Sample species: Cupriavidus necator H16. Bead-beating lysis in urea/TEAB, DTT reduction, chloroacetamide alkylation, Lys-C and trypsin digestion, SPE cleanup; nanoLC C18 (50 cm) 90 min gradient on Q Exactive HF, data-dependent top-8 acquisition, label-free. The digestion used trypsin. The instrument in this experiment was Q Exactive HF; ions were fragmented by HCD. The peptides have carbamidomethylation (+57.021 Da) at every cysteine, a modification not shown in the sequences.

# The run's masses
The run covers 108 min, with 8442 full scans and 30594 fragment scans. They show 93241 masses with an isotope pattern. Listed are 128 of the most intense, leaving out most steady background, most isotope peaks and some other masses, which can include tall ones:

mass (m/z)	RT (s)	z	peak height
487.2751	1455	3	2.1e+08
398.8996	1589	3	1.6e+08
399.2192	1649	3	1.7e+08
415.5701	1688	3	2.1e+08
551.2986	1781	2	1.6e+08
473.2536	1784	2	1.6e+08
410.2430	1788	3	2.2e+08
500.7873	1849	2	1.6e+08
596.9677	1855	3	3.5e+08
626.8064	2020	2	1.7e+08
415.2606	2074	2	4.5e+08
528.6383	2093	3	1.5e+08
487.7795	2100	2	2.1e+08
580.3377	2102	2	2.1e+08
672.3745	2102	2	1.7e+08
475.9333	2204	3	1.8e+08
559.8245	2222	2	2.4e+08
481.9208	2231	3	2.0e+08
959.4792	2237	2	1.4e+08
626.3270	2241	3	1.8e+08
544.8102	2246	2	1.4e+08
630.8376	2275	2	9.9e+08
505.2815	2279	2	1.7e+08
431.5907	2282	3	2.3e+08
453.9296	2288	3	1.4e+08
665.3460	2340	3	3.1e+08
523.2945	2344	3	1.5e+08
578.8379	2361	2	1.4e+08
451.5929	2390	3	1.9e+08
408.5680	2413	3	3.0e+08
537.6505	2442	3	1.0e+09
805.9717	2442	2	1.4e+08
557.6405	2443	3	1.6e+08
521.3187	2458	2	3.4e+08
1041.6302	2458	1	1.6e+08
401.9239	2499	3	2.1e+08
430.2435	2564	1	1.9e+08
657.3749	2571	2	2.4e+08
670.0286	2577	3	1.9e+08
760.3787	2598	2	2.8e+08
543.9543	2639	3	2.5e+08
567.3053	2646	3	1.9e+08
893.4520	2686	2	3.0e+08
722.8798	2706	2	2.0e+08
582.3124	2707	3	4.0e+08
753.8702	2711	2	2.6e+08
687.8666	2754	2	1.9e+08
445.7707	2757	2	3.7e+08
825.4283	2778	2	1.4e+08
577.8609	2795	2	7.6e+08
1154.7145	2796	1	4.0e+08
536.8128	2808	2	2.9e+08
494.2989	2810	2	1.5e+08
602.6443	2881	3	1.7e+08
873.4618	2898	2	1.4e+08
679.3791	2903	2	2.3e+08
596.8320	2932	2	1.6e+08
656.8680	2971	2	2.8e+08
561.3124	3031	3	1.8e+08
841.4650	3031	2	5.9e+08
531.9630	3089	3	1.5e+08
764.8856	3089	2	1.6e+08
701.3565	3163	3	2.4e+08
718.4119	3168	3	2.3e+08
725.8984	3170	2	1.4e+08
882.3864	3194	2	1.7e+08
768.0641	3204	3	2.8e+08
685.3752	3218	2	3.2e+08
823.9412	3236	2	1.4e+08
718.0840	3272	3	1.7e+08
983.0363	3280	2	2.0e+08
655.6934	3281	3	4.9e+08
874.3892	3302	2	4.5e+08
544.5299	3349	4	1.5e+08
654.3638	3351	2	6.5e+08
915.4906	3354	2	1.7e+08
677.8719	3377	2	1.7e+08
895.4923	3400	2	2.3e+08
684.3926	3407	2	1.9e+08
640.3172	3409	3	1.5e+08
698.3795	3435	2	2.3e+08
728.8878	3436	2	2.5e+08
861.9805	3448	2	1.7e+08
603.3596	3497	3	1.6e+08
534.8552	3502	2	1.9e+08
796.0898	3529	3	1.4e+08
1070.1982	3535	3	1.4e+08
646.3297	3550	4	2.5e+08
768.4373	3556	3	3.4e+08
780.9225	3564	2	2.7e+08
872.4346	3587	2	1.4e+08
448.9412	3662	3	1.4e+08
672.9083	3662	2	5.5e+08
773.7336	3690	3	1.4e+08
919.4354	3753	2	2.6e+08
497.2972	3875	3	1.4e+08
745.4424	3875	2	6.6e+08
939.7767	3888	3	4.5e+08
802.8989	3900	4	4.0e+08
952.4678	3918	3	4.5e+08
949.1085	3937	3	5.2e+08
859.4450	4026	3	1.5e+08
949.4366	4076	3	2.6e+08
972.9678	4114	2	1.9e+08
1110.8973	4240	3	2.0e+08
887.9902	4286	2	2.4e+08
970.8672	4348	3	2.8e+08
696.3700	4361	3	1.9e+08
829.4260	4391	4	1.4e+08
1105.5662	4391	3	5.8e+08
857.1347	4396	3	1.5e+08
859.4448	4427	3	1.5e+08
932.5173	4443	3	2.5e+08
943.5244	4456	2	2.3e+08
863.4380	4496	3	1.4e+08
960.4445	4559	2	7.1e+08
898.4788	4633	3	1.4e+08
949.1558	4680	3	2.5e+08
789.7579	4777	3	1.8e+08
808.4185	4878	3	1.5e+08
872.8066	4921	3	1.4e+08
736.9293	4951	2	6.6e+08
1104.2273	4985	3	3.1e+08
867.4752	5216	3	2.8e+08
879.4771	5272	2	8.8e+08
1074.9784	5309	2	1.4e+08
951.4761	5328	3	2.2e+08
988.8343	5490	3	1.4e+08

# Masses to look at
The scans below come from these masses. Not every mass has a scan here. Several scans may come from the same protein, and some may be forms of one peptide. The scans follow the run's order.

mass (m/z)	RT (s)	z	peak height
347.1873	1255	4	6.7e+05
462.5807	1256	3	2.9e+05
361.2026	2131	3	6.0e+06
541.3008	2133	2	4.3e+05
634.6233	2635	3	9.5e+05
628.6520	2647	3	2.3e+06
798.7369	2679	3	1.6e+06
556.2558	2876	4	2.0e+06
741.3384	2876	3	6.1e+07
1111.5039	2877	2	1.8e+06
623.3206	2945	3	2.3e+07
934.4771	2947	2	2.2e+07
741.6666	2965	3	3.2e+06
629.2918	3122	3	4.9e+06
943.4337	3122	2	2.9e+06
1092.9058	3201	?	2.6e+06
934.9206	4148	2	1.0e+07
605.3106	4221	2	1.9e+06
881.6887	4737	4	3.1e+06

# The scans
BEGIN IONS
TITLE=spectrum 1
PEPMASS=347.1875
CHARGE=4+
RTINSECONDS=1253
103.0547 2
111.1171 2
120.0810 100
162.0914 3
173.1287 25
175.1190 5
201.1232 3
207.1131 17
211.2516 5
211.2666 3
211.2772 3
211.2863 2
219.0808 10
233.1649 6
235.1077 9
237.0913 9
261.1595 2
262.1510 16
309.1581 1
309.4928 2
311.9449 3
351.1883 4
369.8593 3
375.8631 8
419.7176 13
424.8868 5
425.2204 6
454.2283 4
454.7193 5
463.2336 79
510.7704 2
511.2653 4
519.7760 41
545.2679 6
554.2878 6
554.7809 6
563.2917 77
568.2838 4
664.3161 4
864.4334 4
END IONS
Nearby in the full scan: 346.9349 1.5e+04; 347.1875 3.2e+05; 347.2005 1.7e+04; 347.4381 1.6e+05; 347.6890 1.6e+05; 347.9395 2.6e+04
Assignment: IFSISHRGPESR
Assignment confidence: high, 99%
From: NAD-reducing hydrogenase HoxS subunit gamma (hoxU, P22318)
What each peak is: imm F (120.0810); int. SI-28 (173.1287); y1 (175.1190); int. SI (201.1232); int. FS-28 (207.1131); a2 (233.1649); int. FS (235.1077); b2 (261.1595); y2 (262.1510); y8(3+) (309.1581); y8(3+) isotope (309.4928); y6(2+) (351.1883); y10(3+) (375.8631); y7(2+) (419.7176); y11(3+) (424.8868); y11(3+) isotope (425.2204); y8-18(2+) (454.2283); y8-17(2+) (454.7193); y8(2+) (463.2336); y9-18(2+) (510.7704); y9-17(2+) (511.2653); y9(2+) (519.7760); y5 (545.2679); b10-17(2+) (554.2878); y10-17(2+) (554.7809); y10(2+) (563.2917)

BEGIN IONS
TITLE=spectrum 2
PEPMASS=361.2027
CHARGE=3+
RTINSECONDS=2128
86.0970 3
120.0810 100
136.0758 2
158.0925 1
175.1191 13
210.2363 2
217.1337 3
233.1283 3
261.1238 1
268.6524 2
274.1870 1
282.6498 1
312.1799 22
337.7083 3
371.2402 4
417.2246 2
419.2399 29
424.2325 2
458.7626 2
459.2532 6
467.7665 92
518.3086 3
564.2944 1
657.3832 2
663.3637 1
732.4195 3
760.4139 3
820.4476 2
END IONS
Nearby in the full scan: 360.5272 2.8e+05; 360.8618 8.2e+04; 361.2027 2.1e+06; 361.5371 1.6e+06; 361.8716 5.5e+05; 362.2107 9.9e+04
Assignment: FPYRFPVR
Assignment confidence: high, 99%
From: NAD-reducing hydrogenase HoxS subunit gamma (hoxU, P22318)
What each peak is: imm F (120.0810); imm Y (136.0758); y1-17 (158.0925); y1 (175.1191); a2 (217.1337); int. PY-28 (233.1283); int. PY (261.1238); y2 (274.1870); b4(2+) (282.6498); y7(3+) (312.1799); y5(2+) (337.7083); y3 (371.2402); int. PYR (417.2246); y6(2+) (419.2399); y7-17(2+) (459.2532); y7(2+) (467.7665); y4 (518.3086); b4 (564.2944); y5-17 (657.3832); int. PYRFPV (760.4139); y6-17 (820.4476)

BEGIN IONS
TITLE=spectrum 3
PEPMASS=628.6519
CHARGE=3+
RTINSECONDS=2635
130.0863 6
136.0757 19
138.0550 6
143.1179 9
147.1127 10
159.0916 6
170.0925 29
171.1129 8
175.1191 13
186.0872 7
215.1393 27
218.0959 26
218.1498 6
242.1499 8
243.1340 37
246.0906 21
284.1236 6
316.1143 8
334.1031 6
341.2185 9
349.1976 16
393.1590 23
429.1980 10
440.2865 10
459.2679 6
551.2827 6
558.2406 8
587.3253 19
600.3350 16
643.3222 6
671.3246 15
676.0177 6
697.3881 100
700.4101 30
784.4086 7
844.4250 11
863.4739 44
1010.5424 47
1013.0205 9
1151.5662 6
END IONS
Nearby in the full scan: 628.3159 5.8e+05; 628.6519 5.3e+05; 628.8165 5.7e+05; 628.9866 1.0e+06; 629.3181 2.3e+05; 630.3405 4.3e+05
Assignment: IEIDAELANAM(+15.99)PPEQVK
Assignment confidence: fairly high, 90%
From: NAD-reducing hydrogenase HoxS subunit gamma (hoxU, P22318)
What each peak is: y1-17 (130.0863); y1 (147.1127); a2 (215.1393); b2 (243.1340); int. DAE (316.1143); y6(2+) (349.1976); int. EIDA (429.1980); int. PPEQV (551.2827); y5 (600.3350); b6 (671.3246); y6 (697.3881); b7 (784.4086); y7 (844.4250)

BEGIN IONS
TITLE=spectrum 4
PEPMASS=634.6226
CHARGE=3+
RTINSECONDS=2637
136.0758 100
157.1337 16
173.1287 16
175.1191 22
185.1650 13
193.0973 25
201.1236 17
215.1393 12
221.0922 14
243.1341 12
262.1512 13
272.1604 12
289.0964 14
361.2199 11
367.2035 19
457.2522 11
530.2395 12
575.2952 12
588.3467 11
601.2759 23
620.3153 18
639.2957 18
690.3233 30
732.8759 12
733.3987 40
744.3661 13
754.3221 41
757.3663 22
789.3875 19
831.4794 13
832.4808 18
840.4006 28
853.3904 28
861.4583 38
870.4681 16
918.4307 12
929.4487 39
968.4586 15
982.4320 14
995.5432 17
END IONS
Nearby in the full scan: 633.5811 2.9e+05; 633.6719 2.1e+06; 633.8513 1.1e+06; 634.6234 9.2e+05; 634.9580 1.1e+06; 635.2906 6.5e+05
Assignment: CQLQAVGYEVDMM(+15.99)VSR
Assignment confidence: low, 60%
Also possible: CQLQAVGYEVDM(+15.99)MVSR (low, 40%)
Too few site-determining ions to place the modification firmly.
From: NAD-reducing hydrogenase HoxS subunit gamma (hoxU, P22318)
What each peak is for the first candidate: imm Y (136.0758); y1 (175.1191); y2 (262.1512); b2 (289.0964); y3 (361.2199); b4 (530.2395); y5-64 (575.2952); b5 (601.2759); y5 (639.2957); y6-64 (690.3233); y6 (754.3221); b7 (757.3663); y7-64 (789.3875); y7 (853.3904); y8-64 (918.4307); y8 (982.4320)

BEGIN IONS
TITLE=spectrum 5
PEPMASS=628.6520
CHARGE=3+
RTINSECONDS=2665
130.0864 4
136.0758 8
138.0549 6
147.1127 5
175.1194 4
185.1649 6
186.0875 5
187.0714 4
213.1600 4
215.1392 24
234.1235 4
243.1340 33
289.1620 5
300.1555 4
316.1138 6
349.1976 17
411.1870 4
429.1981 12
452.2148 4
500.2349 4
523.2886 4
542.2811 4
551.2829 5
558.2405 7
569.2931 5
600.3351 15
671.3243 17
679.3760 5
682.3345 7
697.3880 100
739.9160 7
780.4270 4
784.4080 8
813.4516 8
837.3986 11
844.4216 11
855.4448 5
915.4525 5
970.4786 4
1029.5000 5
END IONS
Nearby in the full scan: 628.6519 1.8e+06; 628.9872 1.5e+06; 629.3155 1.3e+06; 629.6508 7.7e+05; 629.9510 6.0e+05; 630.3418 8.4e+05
The same precursor as scan 3 and at about the same time. The peaks in common include that scan's b2, b6, b7, y1, y5, y6, y6(2+) and y7.
Assignment: IEIDAELANAM(+15.99)PPEQVK
Assignment confidence: high, 99%
From: NAD-reducing hydrogenase HoxS subunit gamma (hoxU, P22318)
What each peak is: y1-17 (130.0864); y1 (147.1127); int. AN (186.0875); int. DA (187.0714); a2 (215.1392); b2 (243.1340); int. IDA (300.1555); int. DAE (316.1138); y6(2+) (349.1976); int. EIDA (429.1981); int. PPEQ (452.2148); b5 (542.2811); int. PPEQV (551.2829); y5 (600.3351); b6 (671.3243); y6-18 (679.3760); y6 (697.3880); y7-64 (780.4270); b7 (784.4080); y7 (844.4216); b8 (855.4448); y8 (915.4525); y9 (1029.5000)

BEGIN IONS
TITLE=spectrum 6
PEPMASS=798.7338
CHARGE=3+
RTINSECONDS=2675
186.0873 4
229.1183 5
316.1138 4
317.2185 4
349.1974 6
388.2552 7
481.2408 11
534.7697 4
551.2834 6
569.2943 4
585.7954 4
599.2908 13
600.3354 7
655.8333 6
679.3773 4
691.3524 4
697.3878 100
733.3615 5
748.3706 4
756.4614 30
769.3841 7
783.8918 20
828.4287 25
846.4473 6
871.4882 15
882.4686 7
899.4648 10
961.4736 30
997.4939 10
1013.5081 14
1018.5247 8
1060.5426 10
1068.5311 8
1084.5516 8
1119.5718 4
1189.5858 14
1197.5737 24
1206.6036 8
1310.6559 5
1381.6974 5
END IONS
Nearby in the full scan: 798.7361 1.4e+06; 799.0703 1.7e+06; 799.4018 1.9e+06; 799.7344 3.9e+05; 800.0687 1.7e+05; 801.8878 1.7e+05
Relative to scan 5, the neutral mass is about 510.25 Da heavier. The peaks in common include scan 5's y5, y6 and y6(2+).
Assignment: GPESRIEIDAELANAMPPEQVK
Assignment confidence: high, 99%
From: NAD-reducing hydrogenase HoxS subunit gamma (hoxU, P22318)
What each peak is: int. AN (186.0873); int. ID (229.1183); int. DAE (316.1138); y6(2+) (349.1974); b10(2+) (534.7697); int. PPEQV (551.2834); b11(2+) (599.2908); y5 (600.3354); b12(2+) (655.8333); y6-18 (679.3773); b13(2+) (691.3524); y6 (697.3878); b14(2+) (748.3706); b7 (769.3841); b15(2+) (783.8918); y7 (828.4287); b8 (882.4686); y8 (899.4648); b9 (997.4939); y9 (1013.5081); b10 (1068.5311); y10 (1084.5516); b11 (1197.5737); b12 (1310.6559); b13 (1381.6974)

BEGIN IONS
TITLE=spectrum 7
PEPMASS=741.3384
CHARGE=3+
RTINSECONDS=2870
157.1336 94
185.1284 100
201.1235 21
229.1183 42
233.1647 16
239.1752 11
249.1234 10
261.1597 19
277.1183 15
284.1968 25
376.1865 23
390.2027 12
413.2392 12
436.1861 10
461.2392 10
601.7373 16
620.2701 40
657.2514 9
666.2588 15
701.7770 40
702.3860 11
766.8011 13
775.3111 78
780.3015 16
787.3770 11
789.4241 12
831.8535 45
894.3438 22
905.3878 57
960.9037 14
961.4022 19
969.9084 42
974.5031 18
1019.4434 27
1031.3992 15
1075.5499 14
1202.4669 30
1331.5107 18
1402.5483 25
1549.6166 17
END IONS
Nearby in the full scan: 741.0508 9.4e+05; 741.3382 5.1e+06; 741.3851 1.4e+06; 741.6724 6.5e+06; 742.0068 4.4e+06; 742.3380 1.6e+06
Assignment: ALVEFLFAEGNHNCPSCEK
Assignment confidence: high, 99%
From: NAD-reducing hydrogenase HoxS subunit gamma (hoxU, P22318)
What each peak is: a2 (157.1336); b2 (185.1284); int. VE-28 (201.1235); int. VE (229.1183); int. FL-28 (233.1647); int. EF-28 (249.1234); int. FL (261.1597); int. EF (277.1183); b3 (284.1968); int. VEF (376.1865); int. EFL (390.2027); b4 (413.2392); y3 (436.1861); int. LFAE (461.2392); y10(2+) (601.7373); y5 (620.2701); y11-18(2+) (657.2514); y11(2+) (666.2588); y12(2+) (701.7770); y13-17(2+) (766.8011); y13(2+) (775.3111); y6 (780.3015); y14(2+) (831.8535); y7 (894.3438); y15(2+) (905.3878); y16-18(2+) (960.9037); y16-17(2+) (961.4022); y16(2+) (969.9084); y17(2+) (1019.4434); y8 (1031.3992); y10 (1202.4669); y11 (1331.5107); y12 (1402.5483); y13 (1549.6166)

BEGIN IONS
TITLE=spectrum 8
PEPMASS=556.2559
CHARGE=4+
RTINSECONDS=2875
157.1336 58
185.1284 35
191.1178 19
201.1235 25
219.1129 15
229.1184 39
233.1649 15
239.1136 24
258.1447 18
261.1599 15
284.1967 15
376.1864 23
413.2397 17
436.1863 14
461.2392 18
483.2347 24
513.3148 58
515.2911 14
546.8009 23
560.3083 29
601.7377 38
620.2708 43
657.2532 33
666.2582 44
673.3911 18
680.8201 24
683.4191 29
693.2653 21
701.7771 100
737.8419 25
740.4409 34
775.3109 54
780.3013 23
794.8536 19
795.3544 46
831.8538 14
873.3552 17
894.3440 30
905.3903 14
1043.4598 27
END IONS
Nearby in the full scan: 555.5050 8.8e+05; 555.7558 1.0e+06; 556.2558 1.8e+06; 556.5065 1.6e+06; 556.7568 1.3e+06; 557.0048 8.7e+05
The same neutral mass as scan 7, at another charge and at about the same time. Recurring here: that scan's y6, y7, y10(2+), y11(2+), y12(2+), y13(2+), y14(2+) and y15(2+).
Assignment: ALVEFLFAEGNHNCPSCEK
Assignment confidence: high, 99%
From: NAD-reducing hydrogenase HoxS subunit gamma (hoxU, P22318)
What each peak is: a2 (157.1336); b2 (185.1284); int. FA-28 (191.1178); int. VE-28 (201.1235); int. FA (219.1129); int. VE (229.1184); int. FL-28 (233.1649); y2-18 (258.1447); int. FL (261.1599); b3 (284.1967); int. VEF (376.1864); b4 (413.2397); y3 (436.1863); int. LFAE (461.2392); b5 (560.3083); y10(2+) (601.7377); y5 (620.2708); y11-18(2+) (657.2532); y11(2+) (666.2582); b6 (673.3911); y12-17(2+) (693.2653); y12(2+) (701.7771); y13(2+) (775.3109); y6 (780.3013); y14(2+) (831.8538); y7 (894.3440); y15(2+) (905.3903)
Likely also present: CEHVAEFLGIPLQR [z=3] - y4 (513.3148); y6 (683.4191); b7 (873.3552); b9 (1043.4598)

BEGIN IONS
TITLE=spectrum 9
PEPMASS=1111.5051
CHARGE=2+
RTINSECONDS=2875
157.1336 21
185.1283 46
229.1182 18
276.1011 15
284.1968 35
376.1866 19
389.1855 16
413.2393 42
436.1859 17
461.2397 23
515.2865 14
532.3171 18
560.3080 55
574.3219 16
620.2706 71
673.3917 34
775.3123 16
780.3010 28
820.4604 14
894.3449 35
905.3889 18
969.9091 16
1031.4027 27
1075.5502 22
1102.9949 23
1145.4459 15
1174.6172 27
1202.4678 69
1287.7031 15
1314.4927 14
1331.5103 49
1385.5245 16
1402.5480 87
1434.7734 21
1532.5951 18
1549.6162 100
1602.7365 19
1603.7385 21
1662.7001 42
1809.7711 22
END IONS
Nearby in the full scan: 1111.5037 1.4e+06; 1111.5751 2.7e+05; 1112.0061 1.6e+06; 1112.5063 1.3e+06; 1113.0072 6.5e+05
The same neutral mass as scan 8, at another charge and at about the same time. Recurring here: scan 8's b5, b6, y3, y5, y6, y7, y13(2+) and y15(2+).
Assignment: ALVEFLFAEGNHNCPSCEK
Assignment confidence: high, 99%
From: NAD-reducing hydrogenase HoxS subunit gamma (hoxU, P22318)
What each peak is: a2 (157.1336); b2 (185.1283); int. VE (229.1182); b3 (284.1968); int. VEF (376.1866); b4 (413.2393); y3 (436.1859); int. LFAE (461.2397); a5 (532.3171); b5 (560.3080); y5 (620.2706); b6 (673.3917); y13(2+) (775.3123); y6 (780.3010); b7 (820.4604); y7 (894.3449); y15(2+) (905.3889); y16(2+) (969.9091); y8 (1031.4027); parent-17(2+) (1102.9949); y9 (1145.4459); y10 (1202.4678); y11-17 (1314.4927); y11 (1331.5103); y12-17 (1385.5245); y12 (1402.5480); y13-17 (1532.5951); y13 (1549.6162); b14 (1602.7365); b14 isotope (1603.7385); y14 (1662.7001); y15 (1809.7711)

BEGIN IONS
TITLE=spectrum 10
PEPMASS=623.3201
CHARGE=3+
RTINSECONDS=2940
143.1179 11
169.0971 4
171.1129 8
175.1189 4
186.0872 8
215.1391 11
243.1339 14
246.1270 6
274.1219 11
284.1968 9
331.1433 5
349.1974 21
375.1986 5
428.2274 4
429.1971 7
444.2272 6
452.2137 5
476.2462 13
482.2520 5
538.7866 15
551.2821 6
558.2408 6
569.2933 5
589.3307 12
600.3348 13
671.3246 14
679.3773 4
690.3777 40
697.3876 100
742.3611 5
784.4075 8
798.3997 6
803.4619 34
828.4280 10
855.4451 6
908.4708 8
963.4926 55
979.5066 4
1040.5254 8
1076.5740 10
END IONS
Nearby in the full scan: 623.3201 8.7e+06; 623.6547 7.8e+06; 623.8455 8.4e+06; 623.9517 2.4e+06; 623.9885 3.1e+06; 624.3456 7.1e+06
Against scan 3, this peptide measures about 16.00 Da lighter. Recurring here: scan 3's b2, b6, b7, y5, y6 and y6(2+). Moved by the same mass: scan 3's y7 to 828.4280.
Assignment: IEIDAELANAMPPEQVK
Assignment confidence: fairly high, 90%
From: NAD-reducing hydrogenase HoxS subunit gamma (hoxU, P22318)
What each peak is: a2 (215.1391); b2 (243.1339); y6(2+) (349.1974); int. EIDA (429.1971); int. PPEQ (452.2137); int. PPEQV (551.2821); y5 (600.3348); b6 (671.3246); y6-18 (679.3773); y6 (697.3876); b7 (784.4075); y7 (828.4280); b8 (855.4451); b10 (1040.5254)

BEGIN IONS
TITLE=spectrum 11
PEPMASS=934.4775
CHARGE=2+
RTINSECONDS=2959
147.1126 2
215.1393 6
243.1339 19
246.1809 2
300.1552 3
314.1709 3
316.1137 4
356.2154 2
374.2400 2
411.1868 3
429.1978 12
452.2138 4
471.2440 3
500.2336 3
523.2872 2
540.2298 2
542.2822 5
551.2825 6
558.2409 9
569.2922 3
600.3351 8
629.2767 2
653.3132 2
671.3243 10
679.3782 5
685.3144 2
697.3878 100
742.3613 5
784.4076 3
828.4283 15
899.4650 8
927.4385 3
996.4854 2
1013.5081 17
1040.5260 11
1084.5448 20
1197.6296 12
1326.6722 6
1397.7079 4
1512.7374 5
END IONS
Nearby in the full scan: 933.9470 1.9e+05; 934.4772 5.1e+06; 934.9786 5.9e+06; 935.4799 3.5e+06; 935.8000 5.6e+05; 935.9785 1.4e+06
The same neutral mass as scan 10, in a different charge state and at about the same time. Recurring here: that scan's b2, b6, b7, b10, y5, y6 and y7.
Assignment: IEIDAELANAMPPEQVK
Assignment confidence: high, 99%
From: NAD-reducing hydrogenase HoxS subunit gamma (hoxU, P22318)
What each peak is: y1 (147.1126); a2 (215.1393); b2 (243.1339); y2 (246.1809); int. IDA (300.1552); int. AEL (314.1709); int. DAE (316.1137); b3 (356.2154); y3 (374.2400); int. EIDA (429.1978); int. PPEQ (452.2138); b4 (471.2440); b5 (542.2822); int. PPEQV (551.2825); y5 (600.3351); b6-18 (653.3132); b6 (671.3243); y6-18 (679.3782); y6 (697.3878); b7 (784.4076); y7 (828.4283); y8 (899.4650); y9-17 (996.4854); y9 (1013.5081); b10 (1040.5260); y10 (1084.5448); y11 (1197.6296); y12 (1326.6722); y13 (1397.7079); y14 (1512.7374)

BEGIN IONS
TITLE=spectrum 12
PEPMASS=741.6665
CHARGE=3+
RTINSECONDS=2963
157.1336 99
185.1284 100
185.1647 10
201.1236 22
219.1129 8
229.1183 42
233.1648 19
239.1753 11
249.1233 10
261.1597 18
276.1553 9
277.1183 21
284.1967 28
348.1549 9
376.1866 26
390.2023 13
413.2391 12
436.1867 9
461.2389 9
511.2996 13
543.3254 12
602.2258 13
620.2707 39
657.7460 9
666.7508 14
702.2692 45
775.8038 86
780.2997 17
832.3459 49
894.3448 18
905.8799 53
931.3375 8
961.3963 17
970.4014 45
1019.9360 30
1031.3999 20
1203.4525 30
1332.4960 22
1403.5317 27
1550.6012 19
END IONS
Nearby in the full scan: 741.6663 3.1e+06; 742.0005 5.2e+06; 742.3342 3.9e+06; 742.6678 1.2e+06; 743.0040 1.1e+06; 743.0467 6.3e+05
Compared with scan 9, this peptide measures about 0.98 Da heavier. The peaks in common include scan 9's b2, b3, b4, y3, y5, y6, y7 and y8. Shifted by that mass, divided by the ion's charge: scan 9's y10 to 1203.4525, y11 to 1332.4960, y12 to 1403.5317, y13 to 1550.6012, y13(2+) to 775.8038.
Assignment: ALVEFLFAEGN(+0.98)HNCPSCEK
Assignment confidence: fairly high, 95%
From: NAD-reducing hydrogenase HoxS subunit gamma (hoxU, P22318)
What each peak is: a2 (157.1336); b2 (185.1284); int. VE-28 (201.1236); int. FA (219.1129); int. VE (229.1183); int. FL-28 (233.1648); int. EF-28 (249.1233); int. FL (261.1597); y2 (276.1553); int. EF (277.1183); b3 (284.1967); int. FAE (348.1549); int. VEF (376.1866); int. EFL (390.2023); b4 (413.2391); y3 (436.1867); int. LFAE (461.2389); y10(2+) (602.2258); y5 (620.2707); y11-18(2+) (657.7460); y11(2+) (666.7508); y12(2+) (702.2692); y13(2+) (775.8038); y6 (780.2997); y14(2+) (832.3459); y7 (894.3448); y15(2+) (905.8799); y16-18(2+) (961.3963); y16(2+) (970.4014); y17(2+) (1019.9360); y8 (1031.3999); y10 (1203.4525); y11 (1332.4960); y12 (1403.5317); y13 (1550.6012)

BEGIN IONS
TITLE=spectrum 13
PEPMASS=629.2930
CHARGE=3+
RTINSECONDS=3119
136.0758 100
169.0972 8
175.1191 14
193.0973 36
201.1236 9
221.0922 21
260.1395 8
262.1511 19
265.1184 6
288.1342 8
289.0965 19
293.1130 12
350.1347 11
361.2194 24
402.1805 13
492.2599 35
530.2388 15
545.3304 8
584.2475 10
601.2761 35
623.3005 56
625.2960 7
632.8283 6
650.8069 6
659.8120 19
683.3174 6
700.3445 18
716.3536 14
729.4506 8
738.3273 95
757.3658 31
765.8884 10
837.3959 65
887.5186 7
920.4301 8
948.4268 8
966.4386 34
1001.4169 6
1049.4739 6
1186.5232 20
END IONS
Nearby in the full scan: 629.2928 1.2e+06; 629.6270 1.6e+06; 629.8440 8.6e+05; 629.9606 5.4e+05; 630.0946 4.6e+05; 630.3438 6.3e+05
Assignment: CQLQAVGYEVDMMVSR
Assignment confidence: high, 99%
From: NAD-reducing hydrogenase HoxS subunit gamma (hoxU, P22318)
What each peak is: imm Y (136.0758); y1 (175.1191); int. GY-28 (193.0973); int. GY (221.0922); y2 (262.1511); int. YE-28 (265.1184); b2 (289.0965); int. YE (293.1130); int. GYE (350.1347); y3 (361.2194); b3 (402.1805); y4 (492.2599); b4 (530.2388); b5-17 (584.2475); b5 (601.2761); y5 (623.3005); b6-17 (683.3174); b6 (700.3445); y6 (738.3273); b7 (757.3658); y7 (837.3959); b8 (920.4301); y8-18 (948.4268); y8 (966.4386); b9 (1049.4739); y10 (1186.5232)

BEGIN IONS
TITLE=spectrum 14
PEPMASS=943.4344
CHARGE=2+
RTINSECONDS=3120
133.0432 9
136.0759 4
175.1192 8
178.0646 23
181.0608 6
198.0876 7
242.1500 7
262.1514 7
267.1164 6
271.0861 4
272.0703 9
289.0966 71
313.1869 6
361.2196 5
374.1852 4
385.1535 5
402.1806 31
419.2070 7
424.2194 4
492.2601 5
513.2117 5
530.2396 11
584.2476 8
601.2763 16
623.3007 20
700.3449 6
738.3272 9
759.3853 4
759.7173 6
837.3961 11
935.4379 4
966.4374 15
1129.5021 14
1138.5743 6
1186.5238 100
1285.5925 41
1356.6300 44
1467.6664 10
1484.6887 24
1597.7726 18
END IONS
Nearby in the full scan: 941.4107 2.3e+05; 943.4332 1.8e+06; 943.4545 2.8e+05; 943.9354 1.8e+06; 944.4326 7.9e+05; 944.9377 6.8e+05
Same neutral mass as scan 13, at another charge and at about the same time. The peaks in common include scan 13's y2, y3, y4, y5, y6, y7, y8 and y10.
Assignment: CQLQAVGYEVDMMVSR
Assignment confidence: high, 99%
From: NAD-reducing hydrogenase HoxS subunit gamma (hoxU, P22318)
What each peak is: a1 (133.0432); imm Y (136.0759); y1 (175.1192); int. QL (242.1500); y2 (262.1514); b2-18 (271.0861); b2-17 (272.0703); b2 (289.0966); int. LQA (313.1869); y3 (361.2196); a3 (374.1852); b3-17 (385.1535); b3 (402.1806); y4 (492.2601); b4-17 (513.2117); b4 (530.2396); b5-17 (584.2476); b5 (601.2763); y5 (623.3007); b6 (700.3449); y6 (738.3272); y7 (837.3961); y8 (966.4374); y9 (1129.5021); y10 (1186.5238); y11 (1285.5925); y12 (1356.6300); y13-17 (1467.6664); y13 (1484.6887); y14 (1597.7726)

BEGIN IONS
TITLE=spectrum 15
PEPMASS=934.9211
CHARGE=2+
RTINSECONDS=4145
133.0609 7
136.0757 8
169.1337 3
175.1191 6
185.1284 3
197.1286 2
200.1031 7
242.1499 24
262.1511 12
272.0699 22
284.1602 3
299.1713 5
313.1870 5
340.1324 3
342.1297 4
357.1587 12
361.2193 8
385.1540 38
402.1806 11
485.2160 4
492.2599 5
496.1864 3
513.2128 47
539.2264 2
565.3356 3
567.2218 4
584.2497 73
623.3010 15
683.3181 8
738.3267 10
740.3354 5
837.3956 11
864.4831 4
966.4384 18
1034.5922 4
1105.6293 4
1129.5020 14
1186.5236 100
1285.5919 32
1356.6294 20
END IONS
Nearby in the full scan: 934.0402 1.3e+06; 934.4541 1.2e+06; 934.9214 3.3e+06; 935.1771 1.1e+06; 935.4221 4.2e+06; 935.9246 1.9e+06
Against scan 14, this peptide measures about 17.03 Da lighter. Recurring here: that scan's y5, y6, y7, y8, y9, y10, y11 and y12. Shifted by that mass: that scan's b2 to 272.0699, b3 to 385.1540, b4 to 513.2128, b5 to 584.2497, b6 to 683.3181.
Assignment: CQ(-17.03)LQAVGYEVDMMVSR
Assignment confidence: low, 50%
Also possible: CQLQ(-17.03)AVGYEVDMMVSR (very low, 20%); other (very low, 30%)
Too few site-determining ions to place the modification firmly.
From: NAD-reducing hydrogenase HoxS subunit gamma (hoxU, P22318), if the peptide is right
What each peak is for the first candidate: imm Y (136.0757); y1 (175.1191); int. QA (200.1031); int. LQ (242.1499); y2 (262.1511); b2 (272.0699); int. QAV (299.1713); int. LQA (313.1870); a3 (357.1587); y3 (361.2193); b3 (385.1540); a4 (485.2160); y4 (492.2599); b4-17 (496.1864); b4 (513.2128); b5-17 (567.2218); b5 (584.2497); y5 (623.3010); b6 (683.3181); y6 (738.3267); b7 (740.3354); y7 (837.3956); y8 (966.4384); y9 (1129.5020); y10 (1186.5236); y11 (1285.5919); y12 (1356.6294)

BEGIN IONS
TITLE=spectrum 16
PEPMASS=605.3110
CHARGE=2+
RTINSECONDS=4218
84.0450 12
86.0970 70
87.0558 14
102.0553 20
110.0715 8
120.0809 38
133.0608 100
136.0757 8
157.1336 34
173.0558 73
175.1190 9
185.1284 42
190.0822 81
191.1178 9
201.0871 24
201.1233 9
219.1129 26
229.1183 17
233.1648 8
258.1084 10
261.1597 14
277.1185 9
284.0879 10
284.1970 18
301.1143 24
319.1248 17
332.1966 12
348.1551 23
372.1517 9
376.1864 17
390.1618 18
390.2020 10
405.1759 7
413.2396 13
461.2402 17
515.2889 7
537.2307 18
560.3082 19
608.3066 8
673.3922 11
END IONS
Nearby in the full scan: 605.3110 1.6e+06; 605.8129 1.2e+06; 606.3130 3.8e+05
Compared with scan 7, this peptide measures about 1012.39 Da lighter. Shared peaks include that scan's b2, b3 and b4. Shifted by that mass: scan 7's y10 to 190.0822 (y2 here), y11 to 319.1248 (y3 here), y12 to 390.1618 (y4 here), y13 to 537.2307 (y5 here).
Assignment: ALVEFLFAEGN
Assignment confidence: high, 99%
From: NAD-reducing hydrogenase HoxS subunit gamma (hoxU, P22318)
What each peak is: imm E-18 (84.0450); imm L/I (86.0970); imm N (87.0558); imm E (102.0553); imm F (120.0809); y1 (133.0608); a2 (157.1336); y2-17 (173.0558); b2 (185.1284); y2 (190.0822); int. FA-28 (191.1178); int. AE (201.0871); int. VE-28 (201.1233); int. FA (219.1129); int. VE (229.1183); int. FL-28 (233.1648); int. AEG (258.1084); int. FL (261.1597); int. EF (277.1185); b3 (284.1970); y3-18 (301.1143); y3 (319.1248); int. LFA (332.1966); int. FAE (348.1551); y4-18 (372.1517); int. VEF (376.1864); y4 (390.1618); int. EFL (390.2020); int. FAEG (405.1759); b4 (413.2396); int. LFAE (461.2402); y5 (537.2307); b5 (560.3082); b6 (673.3922)

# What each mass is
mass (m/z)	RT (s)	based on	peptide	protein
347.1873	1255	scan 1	IFSISHRGPESR	hoxU
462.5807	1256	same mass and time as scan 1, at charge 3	IFSISHRGPESR	hoxU
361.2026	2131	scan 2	FPYRFPVR	hoxU
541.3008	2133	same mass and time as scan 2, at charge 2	FPYRFPVR	hoxU
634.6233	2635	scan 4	CQLQAVGYEVDMM(+15.99)VSR (site uncertain)	hoxU
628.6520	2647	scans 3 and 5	IEIDAELANAM(+15.99)PPEQVK	hoxU
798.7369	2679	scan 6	GPESRIEIDAELANAMPPEQVK	hoxU
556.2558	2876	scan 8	ALVEFLFAEGNHNCPSCEK	hoxU
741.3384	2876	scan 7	ALVEFLFAEGNHNCPSCEK	hoxU
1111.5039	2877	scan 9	ALVEFLFAEGNHNCPSCEK	hoxU
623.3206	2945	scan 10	IEIDAELANAMPPEQVK	hoxU
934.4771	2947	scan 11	IEIDAELANAMPPEQVK	hoxU
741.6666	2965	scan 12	ALVEFLFAEGN(+0.98)HNCPSCEK	hoxU
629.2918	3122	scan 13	CQLQAVGYEVDMMVSR	hoxU
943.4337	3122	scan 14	CQLQAVGYEVDMMVSR	hoxU
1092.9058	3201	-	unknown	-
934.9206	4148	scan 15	CQ(-17.03)LQAVGYEVDMMVSR (uncertain)	hoxU, if the peptide is right
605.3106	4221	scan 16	ALVEFLFAEGN	hoxU
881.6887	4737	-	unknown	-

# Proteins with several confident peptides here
- Scans 1, 2, 3, 4, 5, 6, 7, 8, 9, 10, 11, 12, 13, 14 and 16: 7 peptides of NAD-reducing hydrogenase HoxS subunit gamma (hoxU, P22318). These scans cover residues 84-102, 106-129 and 164-192 of its 234 residues. Scan 15 may belong here too.